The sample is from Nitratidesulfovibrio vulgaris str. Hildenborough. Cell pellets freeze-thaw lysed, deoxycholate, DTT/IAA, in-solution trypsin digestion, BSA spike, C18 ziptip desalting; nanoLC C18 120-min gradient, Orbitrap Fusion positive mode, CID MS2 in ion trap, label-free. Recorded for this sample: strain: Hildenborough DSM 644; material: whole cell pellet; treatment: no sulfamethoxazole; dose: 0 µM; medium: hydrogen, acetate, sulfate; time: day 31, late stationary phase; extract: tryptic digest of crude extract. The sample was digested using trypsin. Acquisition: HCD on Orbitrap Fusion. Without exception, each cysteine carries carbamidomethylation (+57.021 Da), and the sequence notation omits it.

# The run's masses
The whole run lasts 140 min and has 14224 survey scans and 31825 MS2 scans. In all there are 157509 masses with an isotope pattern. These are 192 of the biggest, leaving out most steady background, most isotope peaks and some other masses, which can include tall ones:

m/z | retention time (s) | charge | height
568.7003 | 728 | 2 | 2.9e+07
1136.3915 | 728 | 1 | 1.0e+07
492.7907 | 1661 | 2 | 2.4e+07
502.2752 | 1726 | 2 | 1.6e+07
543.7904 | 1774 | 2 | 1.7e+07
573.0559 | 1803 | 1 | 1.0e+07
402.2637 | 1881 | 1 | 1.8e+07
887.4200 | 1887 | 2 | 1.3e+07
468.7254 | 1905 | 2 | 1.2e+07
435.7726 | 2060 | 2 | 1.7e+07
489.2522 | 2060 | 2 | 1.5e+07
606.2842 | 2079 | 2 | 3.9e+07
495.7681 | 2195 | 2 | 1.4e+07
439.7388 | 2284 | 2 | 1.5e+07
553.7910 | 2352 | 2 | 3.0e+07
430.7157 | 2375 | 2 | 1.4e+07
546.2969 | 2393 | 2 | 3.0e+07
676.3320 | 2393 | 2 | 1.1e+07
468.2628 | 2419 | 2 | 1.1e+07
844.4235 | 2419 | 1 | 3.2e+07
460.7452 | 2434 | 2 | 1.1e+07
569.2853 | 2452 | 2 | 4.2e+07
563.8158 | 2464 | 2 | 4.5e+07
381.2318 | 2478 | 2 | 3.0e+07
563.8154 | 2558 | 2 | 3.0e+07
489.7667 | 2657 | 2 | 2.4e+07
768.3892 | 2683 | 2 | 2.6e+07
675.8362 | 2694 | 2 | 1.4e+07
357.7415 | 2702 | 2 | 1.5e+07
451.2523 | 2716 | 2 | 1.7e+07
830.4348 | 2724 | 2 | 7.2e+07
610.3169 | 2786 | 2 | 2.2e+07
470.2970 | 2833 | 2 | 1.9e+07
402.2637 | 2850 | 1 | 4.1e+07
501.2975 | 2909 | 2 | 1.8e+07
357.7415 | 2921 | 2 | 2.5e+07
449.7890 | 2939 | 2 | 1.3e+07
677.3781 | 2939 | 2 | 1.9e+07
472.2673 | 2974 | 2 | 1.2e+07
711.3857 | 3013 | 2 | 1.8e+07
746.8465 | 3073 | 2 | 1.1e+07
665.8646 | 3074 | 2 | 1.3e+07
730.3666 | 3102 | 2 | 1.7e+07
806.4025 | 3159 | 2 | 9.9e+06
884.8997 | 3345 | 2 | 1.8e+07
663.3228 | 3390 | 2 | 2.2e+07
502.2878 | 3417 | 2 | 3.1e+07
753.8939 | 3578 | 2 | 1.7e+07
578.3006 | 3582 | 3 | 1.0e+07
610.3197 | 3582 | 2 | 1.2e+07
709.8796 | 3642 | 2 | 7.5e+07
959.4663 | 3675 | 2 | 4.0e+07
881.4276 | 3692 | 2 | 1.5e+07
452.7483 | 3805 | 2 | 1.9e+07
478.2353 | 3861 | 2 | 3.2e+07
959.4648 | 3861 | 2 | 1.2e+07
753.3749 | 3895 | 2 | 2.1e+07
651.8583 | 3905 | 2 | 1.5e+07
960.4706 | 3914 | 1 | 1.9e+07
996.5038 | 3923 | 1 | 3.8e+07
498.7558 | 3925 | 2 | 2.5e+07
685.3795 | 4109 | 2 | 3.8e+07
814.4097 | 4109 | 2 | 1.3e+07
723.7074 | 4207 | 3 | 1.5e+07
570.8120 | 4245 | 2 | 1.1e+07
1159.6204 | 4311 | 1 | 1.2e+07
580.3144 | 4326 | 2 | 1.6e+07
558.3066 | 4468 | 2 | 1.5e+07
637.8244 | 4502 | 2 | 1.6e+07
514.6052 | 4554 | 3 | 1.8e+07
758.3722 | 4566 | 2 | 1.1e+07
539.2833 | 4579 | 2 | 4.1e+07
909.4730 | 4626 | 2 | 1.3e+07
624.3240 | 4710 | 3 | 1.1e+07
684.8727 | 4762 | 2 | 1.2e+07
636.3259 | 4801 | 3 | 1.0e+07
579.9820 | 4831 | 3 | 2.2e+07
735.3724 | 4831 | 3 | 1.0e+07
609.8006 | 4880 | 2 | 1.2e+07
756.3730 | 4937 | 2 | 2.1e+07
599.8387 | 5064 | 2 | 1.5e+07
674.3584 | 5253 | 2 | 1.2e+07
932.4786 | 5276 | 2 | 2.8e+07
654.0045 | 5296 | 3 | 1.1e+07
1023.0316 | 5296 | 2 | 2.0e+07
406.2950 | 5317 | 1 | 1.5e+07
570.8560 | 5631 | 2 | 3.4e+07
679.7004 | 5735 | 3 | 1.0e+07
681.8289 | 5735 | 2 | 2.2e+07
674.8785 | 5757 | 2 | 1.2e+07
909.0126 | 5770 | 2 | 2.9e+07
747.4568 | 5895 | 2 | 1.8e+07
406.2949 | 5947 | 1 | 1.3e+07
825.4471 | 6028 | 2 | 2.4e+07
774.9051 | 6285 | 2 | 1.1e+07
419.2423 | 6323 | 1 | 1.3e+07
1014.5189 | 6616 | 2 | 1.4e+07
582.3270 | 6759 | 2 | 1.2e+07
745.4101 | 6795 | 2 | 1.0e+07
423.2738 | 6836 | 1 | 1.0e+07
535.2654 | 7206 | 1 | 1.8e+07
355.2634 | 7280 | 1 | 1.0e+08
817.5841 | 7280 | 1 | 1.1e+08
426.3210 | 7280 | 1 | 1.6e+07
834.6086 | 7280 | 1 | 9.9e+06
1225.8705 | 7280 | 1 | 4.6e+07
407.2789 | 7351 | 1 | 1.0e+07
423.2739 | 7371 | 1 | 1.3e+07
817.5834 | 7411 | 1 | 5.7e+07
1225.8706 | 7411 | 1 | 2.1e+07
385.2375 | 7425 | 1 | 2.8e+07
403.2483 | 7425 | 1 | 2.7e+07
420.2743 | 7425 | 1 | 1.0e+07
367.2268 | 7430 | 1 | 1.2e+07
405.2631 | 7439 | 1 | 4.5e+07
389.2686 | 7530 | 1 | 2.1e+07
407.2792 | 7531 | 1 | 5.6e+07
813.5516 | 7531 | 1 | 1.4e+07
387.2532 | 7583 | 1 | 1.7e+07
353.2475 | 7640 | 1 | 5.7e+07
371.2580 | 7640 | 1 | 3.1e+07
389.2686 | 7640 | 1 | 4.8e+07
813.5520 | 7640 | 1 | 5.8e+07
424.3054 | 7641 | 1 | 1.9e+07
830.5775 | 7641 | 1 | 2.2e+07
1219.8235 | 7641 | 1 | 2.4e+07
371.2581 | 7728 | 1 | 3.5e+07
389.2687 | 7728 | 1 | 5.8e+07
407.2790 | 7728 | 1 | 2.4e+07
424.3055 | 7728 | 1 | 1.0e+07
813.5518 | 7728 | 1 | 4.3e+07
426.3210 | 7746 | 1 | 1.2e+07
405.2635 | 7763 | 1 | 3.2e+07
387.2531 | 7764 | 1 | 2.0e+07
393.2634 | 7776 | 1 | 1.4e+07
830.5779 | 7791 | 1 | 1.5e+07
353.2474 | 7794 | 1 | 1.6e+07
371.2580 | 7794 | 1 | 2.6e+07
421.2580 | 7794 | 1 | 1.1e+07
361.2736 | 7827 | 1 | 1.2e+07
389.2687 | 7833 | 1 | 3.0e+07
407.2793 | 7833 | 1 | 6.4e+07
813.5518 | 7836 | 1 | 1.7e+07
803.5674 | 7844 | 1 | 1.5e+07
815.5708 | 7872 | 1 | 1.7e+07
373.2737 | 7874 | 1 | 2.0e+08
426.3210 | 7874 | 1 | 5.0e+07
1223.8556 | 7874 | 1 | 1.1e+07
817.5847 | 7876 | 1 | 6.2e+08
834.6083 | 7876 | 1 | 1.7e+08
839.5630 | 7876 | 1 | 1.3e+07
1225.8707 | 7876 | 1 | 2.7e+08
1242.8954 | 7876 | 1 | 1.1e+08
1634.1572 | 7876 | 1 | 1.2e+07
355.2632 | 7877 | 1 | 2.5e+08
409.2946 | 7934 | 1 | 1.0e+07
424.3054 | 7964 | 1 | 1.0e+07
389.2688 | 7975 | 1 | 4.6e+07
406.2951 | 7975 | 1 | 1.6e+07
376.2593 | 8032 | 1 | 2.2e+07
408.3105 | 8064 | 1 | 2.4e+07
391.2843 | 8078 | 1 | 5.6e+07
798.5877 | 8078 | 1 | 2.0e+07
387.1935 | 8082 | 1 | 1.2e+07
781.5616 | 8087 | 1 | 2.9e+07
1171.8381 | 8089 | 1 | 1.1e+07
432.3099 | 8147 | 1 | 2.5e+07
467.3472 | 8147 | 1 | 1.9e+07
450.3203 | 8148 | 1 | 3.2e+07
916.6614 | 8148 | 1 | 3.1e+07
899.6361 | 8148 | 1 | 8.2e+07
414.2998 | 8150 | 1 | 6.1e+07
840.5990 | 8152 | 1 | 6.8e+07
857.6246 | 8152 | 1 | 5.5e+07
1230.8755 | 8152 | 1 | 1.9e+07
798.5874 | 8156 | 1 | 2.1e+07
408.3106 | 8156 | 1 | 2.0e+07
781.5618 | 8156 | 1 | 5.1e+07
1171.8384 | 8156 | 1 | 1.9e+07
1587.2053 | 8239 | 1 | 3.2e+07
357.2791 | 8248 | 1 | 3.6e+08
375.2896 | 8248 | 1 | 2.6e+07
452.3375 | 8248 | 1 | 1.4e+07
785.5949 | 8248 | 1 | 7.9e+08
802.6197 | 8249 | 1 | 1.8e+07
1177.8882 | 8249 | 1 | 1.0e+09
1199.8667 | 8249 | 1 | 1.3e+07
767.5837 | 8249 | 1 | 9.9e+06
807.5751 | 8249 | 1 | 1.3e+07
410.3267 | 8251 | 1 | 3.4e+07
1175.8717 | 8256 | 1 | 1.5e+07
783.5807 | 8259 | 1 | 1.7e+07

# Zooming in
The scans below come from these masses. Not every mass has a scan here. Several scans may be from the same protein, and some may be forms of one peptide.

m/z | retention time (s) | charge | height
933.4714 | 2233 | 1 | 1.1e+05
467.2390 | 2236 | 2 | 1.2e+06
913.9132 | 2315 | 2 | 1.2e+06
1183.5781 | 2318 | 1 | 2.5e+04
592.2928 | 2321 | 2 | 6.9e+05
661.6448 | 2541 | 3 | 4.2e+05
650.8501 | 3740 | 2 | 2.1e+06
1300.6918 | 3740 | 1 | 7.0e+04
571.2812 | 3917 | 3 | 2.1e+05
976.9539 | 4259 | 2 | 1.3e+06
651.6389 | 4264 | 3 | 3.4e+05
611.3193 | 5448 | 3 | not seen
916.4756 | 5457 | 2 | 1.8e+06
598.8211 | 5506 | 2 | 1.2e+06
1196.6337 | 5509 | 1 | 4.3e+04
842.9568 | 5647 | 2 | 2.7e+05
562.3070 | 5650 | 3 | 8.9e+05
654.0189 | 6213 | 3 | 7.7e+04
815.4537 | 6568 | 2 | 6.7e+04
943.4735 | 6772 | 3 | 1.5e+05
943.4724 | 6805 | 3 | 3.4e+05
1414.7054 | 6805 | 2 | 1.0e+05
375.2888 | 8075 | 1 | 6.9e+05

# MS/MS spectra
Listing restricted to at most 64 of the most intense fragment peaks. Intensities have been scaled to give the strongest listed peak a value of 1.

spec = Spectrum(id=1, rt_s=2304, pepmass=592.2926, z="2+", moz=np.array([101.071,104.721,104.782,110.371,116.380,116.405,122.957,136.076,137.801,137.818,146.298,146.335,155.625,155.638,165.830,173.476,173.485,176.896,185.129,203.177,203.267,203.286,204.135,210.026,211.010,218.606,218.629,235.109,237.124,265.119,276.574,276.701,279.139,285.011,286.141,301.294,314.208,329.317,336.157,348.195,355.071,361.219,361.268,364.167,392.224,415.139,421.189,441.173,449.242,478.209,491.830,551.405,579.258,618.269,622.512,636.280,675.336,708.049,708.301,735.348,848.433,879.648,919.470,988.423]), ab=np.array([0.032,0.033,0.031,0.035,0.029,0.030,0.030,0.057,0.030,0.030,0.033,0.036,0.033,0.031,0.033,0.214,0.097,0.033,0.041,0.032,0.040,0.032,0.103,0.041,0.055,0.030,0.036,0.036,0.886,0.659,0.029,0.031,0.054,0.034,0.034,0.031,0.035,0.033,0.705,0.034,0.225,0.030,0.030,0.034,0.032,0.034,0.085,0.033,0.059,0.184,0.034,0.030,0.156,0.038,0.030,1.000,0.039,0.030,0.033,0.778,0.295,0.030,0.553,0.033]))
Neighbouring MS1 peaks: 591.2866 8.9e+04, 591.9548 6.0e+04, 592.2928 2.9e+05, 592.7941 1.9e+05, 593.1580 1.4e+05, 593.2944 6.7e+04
Proposed sequence: TYALVGTGGCGK
How sure: almost certain
Labelled peaks: 204.135 -> y2 | 364.167 -> y3 | 421.189 -> y4 | 478.209 -> y5 | 579.258 -> y6 | 636.280 -> y7 | 735.348 -> y8 | 848.433 -> y9 | 919.470 -> y10 | 265.119 -> b2 | 336.157 -> b3 | 449.242 -> b4 | 618.269 -> y7-H2O | 237.124 -> a2 | 185.129 -> AL internal | 235.109 -> YA internal | 348.195 -> YAL internal | 136.076 -> Y immonium

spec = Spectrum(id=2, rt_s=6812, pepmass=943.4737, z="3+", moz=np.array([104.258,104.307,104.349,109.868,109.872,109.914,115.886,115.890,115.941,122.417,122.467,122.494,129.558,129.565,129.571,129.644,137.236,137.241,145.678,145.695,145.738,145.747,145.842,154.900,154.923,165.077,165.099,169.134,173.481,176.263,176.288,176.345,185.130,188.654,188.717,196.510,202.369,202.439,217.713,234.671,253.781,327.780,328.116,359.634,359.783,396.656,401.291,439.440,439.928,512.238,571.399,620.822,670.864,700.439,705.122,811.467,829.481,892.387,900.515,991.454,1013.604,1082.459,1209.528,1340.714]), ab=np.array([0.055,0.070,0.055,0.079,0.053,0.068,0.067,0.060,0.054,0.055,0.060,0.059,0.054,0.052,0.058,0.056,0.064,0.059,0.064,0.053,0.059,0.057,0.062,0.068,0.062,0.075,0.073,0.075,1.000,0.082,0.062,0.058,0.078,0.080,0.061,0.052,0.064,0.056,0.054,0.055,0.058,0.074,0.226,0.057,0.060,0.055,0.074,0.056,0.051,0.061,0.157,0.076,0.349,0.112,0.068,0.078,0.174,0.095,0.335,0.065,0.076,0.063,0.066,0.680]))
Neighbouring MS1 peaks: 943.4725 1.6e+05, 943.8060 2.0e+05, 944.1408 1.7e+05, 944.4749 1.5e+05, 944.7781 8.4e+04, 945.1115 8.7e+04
Proposed sequence: ALMFGEN[Deamidated]GAVTEAPVPDDLAEEVAILR
How sure: highly likely
Labelled peaks: 401.291 -> y3 | 571.399 -> y5 | 700.439 -> y6 | 829.481 -> y7 | 900.515 -> y8 | 1013.604 -> y9 | 1340.714 -> y12 | 670.864 -> y12²⁺ | 185.130 -> b2 | 892.387 -> b9 | 991.454 -> b10 | 811.467 -> y7-H2O | 328.116 -> PDD internal | 512.238 -> PDDLA internal

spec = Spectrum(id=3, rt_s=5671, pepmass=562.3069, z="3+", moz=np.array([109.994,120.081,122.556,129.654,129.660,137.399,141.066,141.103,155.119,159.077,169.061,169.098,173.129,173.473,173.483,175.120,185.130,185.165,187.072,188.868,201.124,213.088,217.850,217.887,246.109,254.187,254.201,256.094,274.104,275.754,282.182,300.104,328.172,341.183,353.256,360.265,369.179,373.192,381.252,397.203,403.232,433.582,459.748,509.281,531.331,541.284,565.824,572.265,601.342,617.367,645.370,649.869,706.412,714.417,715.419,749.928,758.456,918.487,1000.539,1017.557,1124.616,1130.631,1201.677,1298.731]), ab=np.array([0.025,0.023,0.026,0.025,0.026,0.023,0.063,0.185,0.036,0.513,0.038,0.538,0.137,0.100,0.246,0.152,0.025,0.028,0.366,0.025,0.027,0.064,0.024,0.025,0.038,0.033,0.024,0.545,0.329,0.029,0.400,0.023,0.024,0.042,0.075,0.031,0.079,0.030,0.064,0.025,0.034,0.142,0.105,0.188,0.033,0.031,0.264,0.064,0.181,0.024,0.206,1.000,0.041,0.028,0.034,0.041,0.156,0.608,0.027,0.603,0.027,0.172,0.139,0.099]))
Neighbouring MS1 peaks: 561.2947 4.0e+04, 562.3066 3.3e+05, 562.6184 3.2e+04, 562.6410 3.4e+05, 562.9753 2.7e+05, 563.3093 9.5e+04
Proposed sequence: DASLPAIVCINKLDR
How sure: almost certain
Labelled peaks: 175.120 -> y1 | 403.232 -> y3 | 531.331 -> y4 | 645.370 -> y5 | 758.456 -> y6 | 918.487 -> y7 | 459.748 -> y7²⁺ | 1017.557 -> y8 | 509.281 -> y8²⁺ | 1130.631 -> y9 | 565.824 -> y9²⁺ | 1201.677 -> y10 | 601.342 -> y10²⁺ | 1298.731 -> y11 | 649.869 -> y11²⁺ | 706.412 -> y12²⁺ | 749.928 -> y13²⁺ | 187.072 -> b2 | 274.104 -> b3 | 169.061 -> b2-H2O | 256.094 -> b3-H2O | 369.179 -> b4-H2O | 159.077 -> a2 | 246.109 -> a3 | 141.103 -> PA-CO internal | 169.098 -> PA internal | 173.129 -> SL-CO internal | 185.130 -> AI internal | 201.124 -> SL internal | 282.182 -> LPA internal | 373.192 -> IVC internal | 381.252 -> PAIV internal | 541.284 -> PAIVC internal

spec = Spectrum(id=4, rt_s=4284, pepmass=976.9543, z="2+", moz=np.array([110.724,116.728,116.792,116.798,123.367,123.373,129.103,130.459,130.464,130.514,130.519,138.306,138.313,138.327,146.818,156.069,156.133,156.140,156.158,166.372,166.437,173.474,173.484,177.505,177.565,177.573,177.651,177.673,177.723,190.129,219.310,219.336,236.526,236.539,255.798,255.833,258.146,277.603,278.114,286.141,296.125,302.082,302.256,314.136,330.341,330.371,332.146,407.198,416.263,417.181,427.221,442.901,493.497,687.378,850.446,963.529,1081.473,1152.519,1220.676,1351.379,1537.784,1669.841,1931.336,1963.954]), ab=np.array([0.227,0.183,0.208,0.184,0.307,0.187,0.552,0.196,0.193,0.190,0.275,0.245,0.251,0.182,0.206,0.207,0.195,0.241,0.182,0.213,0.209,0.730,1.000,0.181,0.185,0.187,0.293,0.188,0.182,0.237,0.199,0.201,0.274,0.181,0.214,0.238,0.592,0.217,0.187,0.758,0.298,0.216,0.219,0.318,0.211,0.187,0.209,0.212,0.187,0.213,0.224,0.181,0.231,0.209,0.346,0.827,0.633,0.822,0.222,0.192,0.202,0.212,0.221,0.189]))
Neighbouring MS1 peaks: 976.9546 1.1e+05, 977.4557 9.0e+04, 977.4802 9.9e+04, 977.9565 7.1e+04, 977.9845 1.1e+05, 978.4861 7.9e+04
Proposed sequence: ETTIENIAESDETLMEK
How sure: highly likely
Labelled peaks: 407.198 -> y3 | 1081.473 -> y9 | 1152.519 -> y10 | 332.146 -> b3 | 129.103 -> y1-H2O | 258.146 -> y2-H2O | 314.136 -> b3-H2O | 427.221 -> b4-H2O

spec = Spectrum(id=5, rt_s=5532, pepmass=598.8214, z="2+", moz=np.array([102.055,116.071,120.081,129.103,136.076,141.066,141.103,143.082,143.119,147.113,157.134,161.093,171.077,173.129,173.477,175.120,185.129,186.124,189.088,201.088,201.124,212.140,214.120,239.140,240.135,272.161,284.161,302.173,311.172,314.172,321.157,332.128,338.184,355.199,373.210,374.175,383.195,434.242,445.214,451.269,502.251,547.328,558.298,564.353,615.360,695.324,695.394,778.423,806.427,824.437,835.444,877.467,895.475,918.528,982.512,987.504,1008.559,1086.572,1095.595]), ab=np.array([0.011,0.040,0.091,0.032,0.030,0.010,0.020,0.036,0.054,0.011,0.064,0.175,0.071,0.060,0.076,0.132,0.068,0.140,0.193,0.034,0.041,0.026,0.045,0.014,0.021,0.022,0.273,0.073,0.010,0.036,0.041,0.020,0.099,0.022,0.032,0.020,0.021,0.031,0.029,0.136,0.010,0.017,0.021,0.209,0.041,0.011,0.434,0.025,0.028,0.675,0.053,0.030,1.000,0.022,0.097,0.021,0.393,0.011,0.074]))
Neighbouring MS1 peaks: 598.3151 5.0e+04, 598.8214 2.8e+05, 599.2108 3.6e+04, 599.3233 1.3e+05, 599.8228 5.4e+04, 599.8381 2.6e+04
Proposed sequence: TSLAEMLLYR
How sure: almost certain
Labelled peaks: 175.120 -> y1 | 338.184 -> y2 | 451.269 -> y3 | 564.353 -> y4 | 695.394 -> y5 | 824.437 -> y6 | 895.475 -> y7 | 1008.559 -> y8 | 1095.595 -> y9 | 189.088 -> b2 | 302.173 -> b3 | 373.210 -> b4 | 502.251 -> b5 | 321.157 -> y2-NH3 | 434.242 -> y3-NH3 | 547.328 -> y4-NH3 | 806.427 -> y6-H2O | 877.467 -> y7-H2O | 171.077 -> b2-H2O | 284.161 -> b3-H2O | 355.199 -> b4-H2O | 161.093 -> a2 | 157.134 -> LA-CO internal | 173.129 -> SL-CO internal | 185.129 -> LA internal | 201.088 -> AE internal | 201.124 -> SL internal | 272.161 -> SLA internal | 314.172 -> LAE internal | 332.128 -> AEM internal | 374.175 -> EML internal | 445.214 -> LAEM internal | 102.055 -> E immonium | 136.076 -> Y immonium

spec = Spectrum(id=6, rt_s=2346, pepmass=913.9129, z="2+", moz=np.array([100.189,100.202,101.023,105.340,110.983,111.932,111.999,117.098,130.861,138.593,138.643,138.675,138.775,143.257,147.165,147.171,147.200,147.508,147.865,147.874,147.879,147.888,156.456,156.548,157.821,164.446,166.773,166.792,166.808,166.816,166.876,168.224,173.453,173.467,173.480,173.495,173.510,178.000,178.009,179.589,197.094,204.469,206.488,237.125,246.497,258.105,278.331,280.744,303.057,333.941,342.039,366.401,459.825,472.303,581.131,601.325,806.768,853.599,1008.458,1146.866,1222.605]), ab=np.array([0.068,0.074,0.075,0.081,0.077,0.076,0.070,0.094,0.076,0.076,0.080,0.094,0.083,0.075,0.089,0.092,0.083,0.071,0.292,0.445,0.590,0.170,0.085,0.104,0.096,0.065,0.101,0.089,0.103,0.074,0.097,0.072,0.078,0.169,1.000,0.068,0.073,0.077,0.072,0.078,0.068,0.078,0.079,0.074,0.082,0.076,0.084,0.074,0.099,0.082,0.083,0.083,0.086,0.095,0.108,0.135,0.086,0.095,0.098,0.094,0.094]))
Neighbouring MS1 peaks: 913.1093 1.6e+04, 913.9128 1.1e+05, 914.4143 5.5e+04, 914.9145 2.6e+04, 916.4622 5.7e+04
Proposed sequence: SEEGTTTLDYEPEEVK
How sure: about even
Labelled peaks: 601.325 -> y5 | 1008.458 -> y8 | 1222.605 -> y10

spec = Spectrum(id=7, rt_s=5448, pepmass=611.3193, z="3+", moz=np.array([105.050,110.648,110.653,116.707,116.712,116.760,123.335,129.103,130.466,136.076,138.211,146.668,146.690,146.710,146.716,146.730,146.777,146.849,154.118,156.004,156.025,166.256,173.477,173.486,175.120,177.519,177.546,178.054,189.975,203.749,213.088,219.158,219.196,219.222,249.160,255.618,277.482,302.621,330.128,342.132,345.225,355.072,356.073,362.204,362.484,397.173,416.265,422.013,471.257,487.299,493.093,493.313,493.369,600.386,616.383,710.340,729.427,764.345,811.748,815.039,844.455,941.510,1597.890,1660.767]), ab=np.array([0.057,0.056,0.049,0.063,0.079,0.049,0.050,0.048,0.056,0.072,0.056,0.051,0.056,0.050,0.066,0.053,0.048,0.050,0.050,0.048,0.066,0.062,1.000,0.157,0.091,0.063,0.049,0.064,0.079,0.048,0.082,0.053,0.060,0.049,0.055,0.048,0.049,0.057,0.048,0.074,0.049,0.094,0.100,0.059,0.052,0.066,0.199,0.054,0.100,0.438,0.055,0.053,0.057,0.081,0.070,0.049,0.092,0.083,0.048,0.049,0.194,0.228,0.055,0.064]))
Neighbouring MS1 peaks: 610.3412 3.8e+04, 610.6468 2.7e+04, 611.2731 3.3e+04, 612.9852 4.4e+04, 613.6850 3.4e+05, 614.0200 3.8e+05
Proposed sequence: YLEEGVLSPDELAAGLR
How sure: almost certain
Labelled peaks: 175.120 -> y1 | 345.225 -> y3 | 416.265 -> y4 | 487.299 -> y5 | 600.386 -> y6 | 729.427 -> y7 | 844.455 -> y8 | 941.510 -> y9 | 471.257 -> y9²⁺ | 249.160 -> a2 | 342.132 -> PDE internal | 136.076 -> Y immonium

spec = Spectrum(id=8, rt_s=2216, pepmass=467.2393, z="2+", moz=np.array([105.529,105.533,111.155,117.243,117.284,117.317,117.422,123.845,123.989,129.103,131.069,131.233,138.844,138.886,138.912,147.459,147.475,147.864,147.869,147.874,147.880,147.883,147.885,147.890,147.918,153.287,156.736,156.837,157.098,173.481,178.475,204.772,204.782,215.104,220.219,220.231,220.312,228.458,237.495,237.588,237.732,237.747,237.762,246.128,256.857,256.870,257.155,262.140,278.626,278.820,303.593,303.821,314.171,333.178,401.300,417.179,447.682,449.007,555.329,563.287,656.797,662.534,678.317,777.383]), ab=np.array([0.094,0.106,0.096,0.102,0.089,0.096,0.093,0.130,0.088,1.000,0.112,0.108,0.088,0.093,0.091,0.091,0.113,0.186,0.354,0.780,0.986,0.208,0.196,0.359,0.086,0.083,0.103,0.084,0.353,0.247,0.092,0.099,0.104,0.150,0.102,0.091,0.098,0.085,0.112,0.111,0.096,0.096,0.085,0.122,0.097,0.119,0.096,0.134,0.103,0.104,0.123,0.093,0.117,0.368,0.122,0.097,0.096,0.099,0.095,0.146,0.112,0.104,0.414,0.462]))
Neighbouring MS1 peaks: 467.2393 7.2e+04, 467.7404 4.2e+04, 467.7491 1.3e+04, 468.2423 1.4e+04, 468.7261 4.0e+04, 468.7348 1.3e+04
Proposed sequence: GVVDVMADK
How sure: almost certain
Labelled peaks: 262.140 -> y2 | 333.178 -> y3 | 563.287 -> y5 | 678.317 -> y6 | 777.383 -> y7 | 157.098 -> b2 | 129.103 -> a2 | 314.171 -> VVD internal | 417.179 -> DVMA internal

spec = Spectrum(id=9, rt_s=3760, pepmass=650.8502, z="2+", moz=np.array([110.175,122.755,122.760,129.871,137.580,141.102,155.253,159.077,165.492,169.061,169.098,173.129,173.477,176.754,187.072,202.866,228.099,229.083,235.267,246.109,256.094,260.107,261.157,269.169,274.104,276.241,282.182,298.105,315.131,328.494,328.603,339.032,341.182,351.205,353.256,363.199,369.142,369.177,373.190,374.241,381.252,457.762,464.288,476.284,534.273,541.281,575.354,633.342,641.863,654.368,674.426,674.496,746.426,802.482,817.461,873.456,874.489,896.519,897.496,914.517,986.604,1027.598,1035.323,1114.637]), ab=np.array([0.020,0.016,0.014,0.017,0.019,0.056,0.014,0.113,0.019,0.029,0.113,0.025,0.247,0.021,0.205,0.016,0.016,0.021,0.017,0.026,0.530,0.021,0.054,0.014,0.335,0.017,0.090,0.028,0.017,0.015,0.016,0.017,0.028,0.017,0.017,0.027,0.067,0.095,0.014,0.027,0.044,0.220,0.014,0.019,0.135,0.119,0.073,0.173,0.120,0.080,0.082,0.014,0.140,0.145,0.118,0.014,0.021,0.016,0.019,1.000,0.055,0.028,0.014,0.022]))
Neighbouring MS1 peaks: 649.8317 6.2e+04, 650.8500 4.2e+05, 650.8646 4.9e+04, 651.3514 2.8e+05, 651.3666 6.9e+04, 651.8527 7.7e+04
Against scan 3, the neutral mass is about 384.21 Da lighter. Shared peaks include scan 3's b2 and b3. Shifted by that mass: that scan's y5 to 261.157 (y2 here), y6 to 374.241 (y3 here), y7 to 534.273 (y4 here), y8 to 633.342 (y5 here), y9 to 746.426 (y6 here).
Proposed sequence: DASLPAIVCINK
How sure: almost certain
Labelled peaks: 261.157 -> y2 | 374.241 -> y3 | 534.273 -> y4 | 633.342 -> y5 | 746.426 -> y6 | 817.461 -> y7 | 914.517 -> y8 | 457.762 -> y8²⁺ | 1027.598 -> y9 | 1114.637 -> y10 | 187.072 -> b2 | 274.104 -> b3 | 897.496 -> y8-NH3 | 169.061 -> b2-H2O | 256.094 -> b3-H2O | 369.177 -> b4-H2O | 159.077 -> a2 | 246.109 -> a3 | 141.102 -> PA-CO internal | 169.098 -> PA internal | 260.107 -> VC internal | 282.182 -> LPA internal | 373.190 -> IVC internal | 381.252 -> PAIV internal | 541.281 -> PAIVC internal | 654.368 -> PAIVCI internal

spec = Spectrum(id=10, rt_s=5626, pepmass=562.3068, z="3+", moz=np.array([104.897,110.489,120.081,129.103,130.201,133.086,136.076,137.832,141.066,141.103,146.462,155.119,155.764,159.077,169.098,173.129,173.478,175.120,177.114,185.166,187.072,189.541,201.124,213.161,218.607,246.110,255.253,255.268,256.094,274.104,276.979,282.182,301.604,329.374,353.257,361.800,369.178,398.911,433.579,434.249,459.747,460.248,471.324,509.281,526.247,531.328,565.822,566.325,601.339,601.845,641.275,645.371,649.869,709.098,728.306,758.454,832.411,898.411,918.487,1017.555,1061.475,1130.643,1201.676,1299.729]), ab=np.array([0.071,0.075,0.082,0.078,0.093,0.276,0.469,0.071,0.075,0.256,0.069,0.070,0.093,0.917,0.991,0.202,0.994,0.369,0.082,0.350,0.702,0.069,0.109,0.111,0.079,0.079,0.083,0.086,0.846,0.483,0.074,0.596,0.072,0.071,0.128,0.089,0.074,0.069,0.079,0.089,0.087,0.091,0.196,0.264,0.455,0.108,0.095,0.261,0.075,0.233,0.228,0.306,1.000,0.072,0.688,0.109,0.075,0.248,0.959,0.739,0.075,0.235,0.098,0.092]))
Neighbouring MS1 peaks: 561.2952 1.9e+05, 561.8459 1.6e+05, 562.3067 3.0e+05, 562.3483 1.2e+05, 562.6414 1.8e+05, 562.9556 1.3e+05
The same precursor as scan 3. Shared peaks include scan 3's y7²⁺, y8, y8²⁺, y9, y9²⁺, y10, y10²⁺ and y11²⁺.
Proposed sequence: DASLPAIVCINKLDR
How sure: almost certain
Labelled peaks: 175.120 -> y1 | 531.328 -> y4 | 645.371 -> y5 | 758.454 -> y6 | 918.487 -> y7 | 459.747 -> y7²⁺ | 1017.555 -> y8 | 509.281 -> y8²⁺ | 1130.643 -> y9 | 565.822 -> y9²⁺ | 1201.676 -> y10 | 601.339 -> y10²⁺ | 649.869 -> y11²⁺ | 187.072 -> b2 | 274.104 -> b3 | 256.094 -> b3-H2O | 369.178 -> b4-H2O | 159.077 -> a2 | 246.110 -> a3 | 141.103 -> PA-CO internal | 169.098 -> PA internal | 173.129 -> SL-CO internal | 185.166 -> IV-CO internal | 201.124 -> SL internal | 213.161 -> IV internal | 282.182 -> LPA internal | 460.248 -> y7²⁺ isotope

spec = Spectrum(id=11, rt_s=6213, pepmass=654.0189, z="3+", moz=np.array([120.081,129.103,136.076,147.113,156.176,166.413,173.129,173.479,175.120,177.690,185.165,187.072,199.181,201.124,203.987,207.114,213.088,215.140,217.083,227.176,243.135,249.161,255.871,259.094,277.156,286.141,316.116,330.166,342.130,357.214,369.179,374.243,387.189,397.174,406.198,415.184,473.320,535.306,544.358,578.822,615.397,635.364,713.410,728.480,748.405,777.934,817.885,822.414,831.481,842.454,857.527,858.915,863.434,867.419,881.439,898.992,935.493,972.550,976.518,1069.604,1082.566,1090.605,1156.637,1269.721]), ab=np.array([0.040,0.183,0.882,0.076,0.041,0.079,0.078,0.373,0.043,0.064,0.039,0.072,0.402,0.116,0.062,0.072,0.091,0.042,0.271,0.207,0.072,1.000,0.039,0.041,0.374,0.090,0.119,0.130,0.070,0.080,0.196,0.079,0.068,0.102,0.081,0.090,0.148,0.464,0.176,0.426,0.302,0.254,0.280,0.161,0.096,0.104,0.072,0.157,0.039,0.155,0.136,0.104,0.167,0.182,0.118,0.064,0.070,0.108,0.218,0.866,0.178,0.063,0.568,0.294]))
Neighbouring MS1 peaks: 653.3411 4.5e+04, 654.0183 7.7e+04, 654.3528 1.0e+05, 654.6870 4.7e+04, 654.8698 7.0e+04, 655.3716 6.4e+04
Relative to scan 7, the neutral mass is about 128.10 Da heavier. Moved by the same mass: scan 7's y3 to 473.320 (y4 here), y4 to 544.358 (y5 here), y5 to 615.397 (y6 here), y6 to 728.480 (y7 here), y7 to 857.527 (y8 here).
Proposed sequence: YLEEGVLSPDELAAGLRK
How sure: almost certain
Labelled peaks: 147.113 -> y1 | 473.320 -> y4 | 544.358 -> y5 | 615.397 -> y6 | 728.480 -> y7 | 857.527 -> y8 | 972.550 -> y9 | 1069.604 -> y10 | 535.306 -> y10²⁺ | 1156.637 -> y11 | 578.822 -> y11²⁺ | 1269.721 -> y12 | 635.364 -> y12²⁺ | 713.410 -> y14²⁺ | 777.934 -> y15²⁺ | 842.454 -> y16²⁺ | 898.992 -> y17²⁺ | 277.156 -> b2 | 406.198 -> b3 | 129.103 -> y1-H2O | 249.161 -> a2 | 173.129 -> LS-CO internal | 187.072 -> EG internal | 201.124 -> LS internal | 213.088 -> PD internal | 215.140 -> LE-CO internal | 243.135 -> LE internal | 259.094 -> EE internal | 286.141 -> EGV internal | 316.116 -> EEG internal | 342.130 -> PDE internal | 357.214 -> GVLS internal | 415.184 -> EEGV internal | 136.076 -> Y immonium
Further peaks fit a co-eluting peptide: TDILDYFYKK/2 at m/z 653.34, with 217.083 -> b2 | 330.166 -> b3 | 748.405 -> y5 | 863.434 -> y6 | 976.518 -> y7

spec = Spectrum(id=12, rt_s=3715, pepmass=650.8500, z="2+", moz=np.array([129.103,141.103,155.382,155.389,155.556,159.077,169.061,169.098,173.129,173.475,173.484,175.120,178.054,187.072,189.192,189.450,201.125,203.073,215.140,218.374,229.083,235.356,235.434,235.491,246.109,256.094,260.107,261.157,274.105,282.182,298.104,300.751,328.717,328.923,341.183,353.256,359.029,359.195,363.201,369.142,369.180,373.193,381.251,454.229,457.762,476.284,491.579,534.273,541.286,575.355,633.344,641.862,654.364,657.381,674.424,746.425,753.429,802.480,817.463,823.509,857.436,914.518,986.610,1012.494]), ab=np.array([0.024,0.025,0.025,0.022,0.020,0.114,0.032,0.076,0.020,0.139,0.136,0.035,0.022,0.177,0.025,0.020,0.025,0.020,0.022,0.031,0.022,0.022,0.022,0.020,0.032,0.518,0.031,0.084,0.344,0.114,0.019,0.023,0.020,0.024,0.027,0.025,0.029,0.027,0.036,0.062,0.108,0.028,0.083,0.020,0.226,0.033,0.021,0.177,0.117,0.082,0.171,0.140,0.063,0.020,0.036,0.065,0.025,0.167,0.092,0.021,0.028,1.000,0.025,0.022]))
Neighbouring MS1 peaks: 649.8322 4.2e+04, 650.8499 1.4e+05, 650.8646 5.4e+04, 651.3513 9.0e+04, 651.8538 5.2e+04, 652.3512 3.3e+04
Same precursor as scan 9. The peaks in common include scan 9's b3, y2, y4, y5, y6, y7, y8 and y8²⁺.
Proposed sequence: DASLPAIVCINK
How sure: almost certain
Labelled peaks: 261.157 -> y2 | 534.273 -> y4 | 633.344 -> y5 | 746.425 -> y6 | 817.463 -> y7 | 914.518 -> y8 | 457.762 -> y8²⁺ | 187.072 -> b2 | 274.105 -> b3 | 129.103 -> y1-H2O | 169.061 -> b2-H2O | 256.094 -> b3-H2O | 369.180 -> b4-H2O | 159.077 -> a2 | 246.109 -> a3 | 141.103 -> PA-CO internal | 169.098 -> PA internal | 173.129 -> SL-CO internal | 201.125 -> SL internal | 260.107 -> VC internal | 282.182 -> LPA internal | 373.193 -> IVC internal | 381.251 -> PAIV internal | 541.286 -> PAIVC internal | 654.364 -> PAIVCI internal

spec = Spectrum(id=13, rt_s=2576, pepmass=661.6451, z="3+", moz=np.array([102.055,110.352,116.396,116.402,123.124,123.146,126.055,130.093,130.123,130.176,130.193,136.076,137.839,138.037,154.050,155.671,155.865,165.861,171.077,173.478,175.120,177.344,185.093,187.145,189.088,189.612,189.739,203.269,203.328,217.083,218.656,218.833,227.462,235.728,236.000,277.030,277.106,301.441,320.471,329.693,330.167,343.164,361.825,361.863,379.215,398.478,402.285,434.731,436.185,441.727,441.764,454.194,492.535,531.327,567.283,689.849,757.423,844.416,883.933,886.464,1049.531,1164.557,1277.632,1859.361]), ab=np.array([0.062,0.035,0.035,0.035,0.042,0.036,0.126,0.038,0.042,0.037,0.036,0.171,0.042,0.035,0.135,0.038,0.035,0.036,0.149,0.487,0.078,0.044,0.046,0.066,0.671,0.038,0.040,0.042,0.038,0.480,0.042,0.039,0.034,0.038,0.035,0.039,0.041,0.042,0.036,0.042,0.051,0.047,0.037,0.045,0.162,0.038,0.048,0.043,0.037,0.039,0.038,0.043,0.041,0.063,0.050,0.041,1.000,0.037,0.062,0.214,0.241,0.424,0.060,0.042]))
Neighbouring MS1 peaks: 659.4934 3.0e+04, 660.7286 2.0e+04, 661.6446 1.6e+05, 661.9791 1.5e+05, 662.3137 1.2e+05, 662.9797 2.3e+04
Proposed sequence: SEEGTTTLDYEPEEVKR
How sure: almost certain
Labelled peaks: 175.120 -> y1 | 402.285 -> y3 | 531.327 -> y4 | 757.423 -> y6 | 379.215 -> y6²⁺ | 886.464 -> y7 | 1049.531 -> y8 | 1164.557 -> y9 | 1277.632 -> y10 | 689.849 -> y11²⁺ | 883.933 -> y15²⁺ | 217.083 -> b2 | 434.731 -> y7-H2O²⁺ | 189.088 -> a2 | 330.167 -> TLD internal | 102.055 -> E immonium | 136.076 -> Y immonium

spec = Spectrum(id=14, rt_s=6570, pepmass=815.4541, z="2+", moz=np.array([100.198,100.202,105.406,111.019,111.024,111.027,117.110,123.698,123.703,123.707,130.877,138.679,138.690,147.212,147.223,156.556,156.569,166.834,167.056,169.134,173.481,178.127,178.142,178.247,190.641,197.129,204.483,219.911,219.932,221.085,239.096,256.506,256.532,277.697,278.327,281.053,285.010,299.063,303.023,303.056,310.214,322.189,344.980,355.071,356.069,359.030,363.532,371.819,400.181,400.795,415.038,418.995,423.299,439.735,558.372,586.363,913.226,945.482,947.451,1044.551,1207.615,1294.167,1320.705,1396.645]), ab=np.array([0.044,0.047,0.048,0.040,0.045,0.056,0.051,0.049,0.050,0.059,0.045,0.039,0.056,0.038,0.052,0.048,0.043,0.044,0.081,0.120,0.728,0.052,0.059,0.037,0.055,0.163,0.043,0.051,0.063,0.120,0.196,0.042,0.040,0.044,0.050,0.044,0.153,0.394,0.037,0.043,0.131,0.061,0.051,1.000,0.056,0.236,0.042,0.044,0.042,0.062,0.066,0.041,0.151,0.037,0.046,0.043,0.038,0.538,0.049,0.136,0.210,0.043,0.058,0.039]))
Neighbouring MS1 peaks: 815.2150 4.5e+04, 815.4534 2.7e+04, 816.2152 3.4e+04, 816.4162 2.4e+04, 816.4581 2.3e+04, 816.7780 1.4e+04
Proposed sequence: PVLLYVPIGGPSDFR
How sure: highly likely
Labelled peaks: 322.189 -> y2 | 945.482 -> y9 | 1044.551 -> y10 | 1207.615 -> y11 | 1320.705 -> y12 | 197.129 -> b2 | 310.214 -> b3 | 423.299 -> b4 | 586.363 -> b5 | 169.134 -> a2

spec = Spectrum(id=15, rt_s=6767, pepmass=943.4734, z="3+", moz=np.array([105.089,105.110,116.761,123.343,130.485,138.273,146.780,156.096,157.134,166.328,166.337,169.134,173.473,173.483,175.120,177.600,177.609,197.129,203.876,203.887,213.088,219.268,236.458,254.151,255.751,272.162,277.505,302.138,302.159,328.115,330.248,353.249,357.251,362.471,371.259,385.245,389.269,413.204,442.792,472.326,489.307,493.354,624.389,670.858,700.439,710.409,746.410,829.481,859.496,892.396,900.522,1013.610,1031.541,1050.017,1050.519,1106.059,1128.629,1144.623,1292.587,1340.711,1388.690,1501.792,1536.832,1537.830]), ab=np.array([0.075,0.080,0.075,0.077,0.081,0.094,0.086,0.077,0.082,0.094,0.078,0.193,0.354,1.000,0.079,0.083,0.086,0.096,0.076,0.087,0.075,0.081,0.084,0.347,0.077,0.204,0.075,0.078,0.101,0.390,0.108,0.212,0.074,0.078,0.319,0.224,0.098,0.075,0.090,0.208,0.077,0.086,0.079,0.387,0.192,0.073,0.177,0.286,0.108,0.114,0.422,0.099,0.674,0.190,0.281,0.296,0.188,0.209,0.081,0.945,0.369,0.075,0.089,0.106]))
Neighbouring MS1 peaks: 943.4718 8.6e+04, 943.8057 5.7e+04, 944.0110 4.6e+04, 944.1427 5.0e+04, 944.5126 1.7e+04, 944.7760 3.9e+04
The same precursor as scan 2. Shared peaks include that scan's b9, y6, y7, y8, y9, y12 and y12²⁺.
Proposed sequence: ALMFGEN[Deamidated]GAVTEAPVPDDLAEEVAILR
How sure: more likely than not
Labelled peaks: 175.120 -> y1 | 472.326 -> y4 | 700.439 -> y6 | 829.481 -> y7 | 900.522 -> y8 | 1013.610 -> y9 | 1128.629 -> y10 | 1340.711 -> y12 | 670.858 -> y12²⁺ | 1536.832 -> y14 | 892.396 -> b9 | 1292.587 -> b13 | 157.134 -> a2 | 254.151 -> AVT-H2O internal | 272.162 -> AVT internal | 302.138 -> TEA internal | 328.115 -> PDD internal | 1537.830 -> y14 isotope

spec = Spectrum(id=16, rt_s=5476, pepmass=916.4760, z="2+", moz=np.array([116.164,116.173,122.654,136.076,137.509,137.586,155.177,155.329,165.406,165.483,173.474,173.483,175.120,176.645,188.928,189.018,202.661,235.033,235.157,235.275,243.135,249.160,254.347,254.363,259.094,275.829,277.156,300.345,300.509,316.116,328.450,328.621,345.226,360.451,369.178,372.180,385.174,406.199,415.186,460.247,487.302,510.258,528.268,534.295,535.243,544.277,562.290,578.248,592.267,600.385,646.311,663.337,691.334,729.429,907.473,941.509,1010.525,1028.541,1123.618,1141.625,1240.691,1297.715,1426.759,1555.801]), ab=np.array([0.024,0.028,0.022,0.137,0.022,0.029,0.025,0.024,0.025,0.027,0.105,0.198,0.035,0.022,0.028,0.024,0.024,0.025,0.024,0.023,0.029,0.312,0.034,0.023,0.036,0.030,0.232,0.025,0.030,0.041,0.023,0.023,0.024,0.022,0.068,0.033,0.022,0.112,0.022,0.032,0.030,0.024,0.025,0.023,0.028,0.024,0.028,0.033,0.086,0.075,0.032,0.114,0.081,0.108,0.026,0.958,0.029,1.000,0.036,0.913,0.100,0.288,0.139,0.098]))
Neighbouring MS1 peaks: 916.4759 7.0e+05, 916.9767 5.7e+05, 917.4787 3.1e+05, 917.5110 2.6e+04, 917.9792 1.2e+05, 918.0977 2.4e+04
The same neutral mass as scan 7, at another charge and at about the same time. The peaks in common include that scan's y1, y3, y5, y6, y7 and y9.
Proposed sequence: YLEEGVLSPDELAAGLR
How sure: almost certain
Labelled peaks: 175.120 -> y1 | 345.226 -> y3 | 487.302 -> y5 | 600.385 -> y6 | 729.429 -> y7 | 941.509 -> y9 | 1028.541 -> y10 | 1141.625 -> y11 | 1240.691 -> y12 | 1297.715 -> y13 | 1426.759 -> y14 | 1555.801 -> y15 | 277.156 -> b2 | 406.199 -> b3 | 535.243 -> b4 | 592.267 -> b5 | 691.334 -> b6 | 1010.525 -> y10-H2O | 1123.618 -> y11-H2O | 249.160 -> a2 | 663.337 -> a6 | 907.473 -> p-H2O²⁺ | 243.135 -> LE internal | 259.094 -> EE internal | 316.116 -> EEG internal | 372.180 -> LEE internal | 415.186 -> EEGV internal | 136.076 -> Y immonium

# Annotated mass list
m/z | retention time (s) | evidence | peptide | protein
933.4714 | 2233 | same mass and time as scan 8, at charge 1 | GVVDVMADK | Elongation factor G (Q72DP8)
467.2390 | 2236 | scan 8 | GVVDVMADK | Elongation factor G (Q72DP8)
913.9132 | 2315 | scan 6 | SEEGTTTLDYEPEEVK (uncertain) | Elongation factor G (Q72DP8), if the peptide is right
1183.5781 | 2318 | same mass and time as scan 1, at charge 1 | TYALVGTGGCGK | Elongation factor G (Q72DP8)
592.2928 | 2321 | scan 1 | TYALVGTGGCGK | Elongation factor G (Q72DP8)
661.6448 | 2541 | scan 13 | SEEGTTTLDYEPEEVKR | Elongation factor G (Q72DP8)
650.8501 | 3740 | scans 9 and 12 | DASLPAIVCINK | Elongation factor G (Q72DP8)
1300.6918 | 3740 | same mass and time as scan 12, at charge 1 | DASLPAIVCINK | Elongation factor G (Q72DP8)
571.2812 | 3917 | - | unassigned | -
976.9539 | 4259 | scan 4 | ETTIENIAESDETLMEK | Elongation factor G (Q72DP8)
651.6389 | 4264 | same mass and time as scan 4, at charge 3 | ETTIENIAESDETLMEK | Elongation factor G (Q72DP8)
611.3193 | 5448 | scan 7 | YLEEGVLSPDELAAGLR | Elongation factor G (Q72DP8)
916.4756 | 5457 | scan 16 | YLEEGVLSPDELAAGLR | Elongation factor G (Q72DP8)
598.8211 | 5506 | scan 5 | TSLAEMLLYR | Elongation factor G (Q72DP8)
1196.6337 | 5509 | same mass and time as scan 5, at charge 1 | TSLAEMLLYR | Elongation factor G (Q72DP8)
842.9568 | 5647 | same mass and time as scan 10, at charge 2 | DASLPAIVCINKLDR | Elongation factor G (Q72DP8)
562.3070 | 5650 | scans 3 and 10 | DASLPAIVCINKLDR | Elongation factor G (Q72DP8)
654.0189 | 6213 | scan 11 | YLEEGVLSPDELAAGLRK | Elongation factor G (Q72DP8)
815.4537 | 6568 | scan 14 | PVLLYVPIGGPSDFR | Elongation factor G (Q72DP8)
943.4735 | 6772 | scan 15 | ALMFGEN[Deamidated]GAVTEAPVPDDLAEEVAILR (uncertain) | Elongation factor G (Q72DP8), if the peptide is right
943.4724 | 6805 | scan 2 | ALMFGEN[Deamidated]GAVTEAPVPDDLAEEVAILR | Elongation factor G (Q72DP8)
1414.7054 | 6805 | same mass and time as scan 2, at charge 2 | ALMFGEN[Deamidated]GAVTEAPVPDDLAEEVAILR | Elongation factor G (Q72DP8)
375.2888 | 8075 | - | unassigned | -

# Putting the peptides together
- Scans 1, 2, 3, 4, 5, 7, 8, 9, 10, 11, 12, 13, 14 and 16: 11 peptides of Elongation factor G (DVU_0881, Q72DP8). These scans cover residues 10-31, 41-57, 123-137 and 157-242 of its 688 residues. Scans 6 and 15 may belong here too.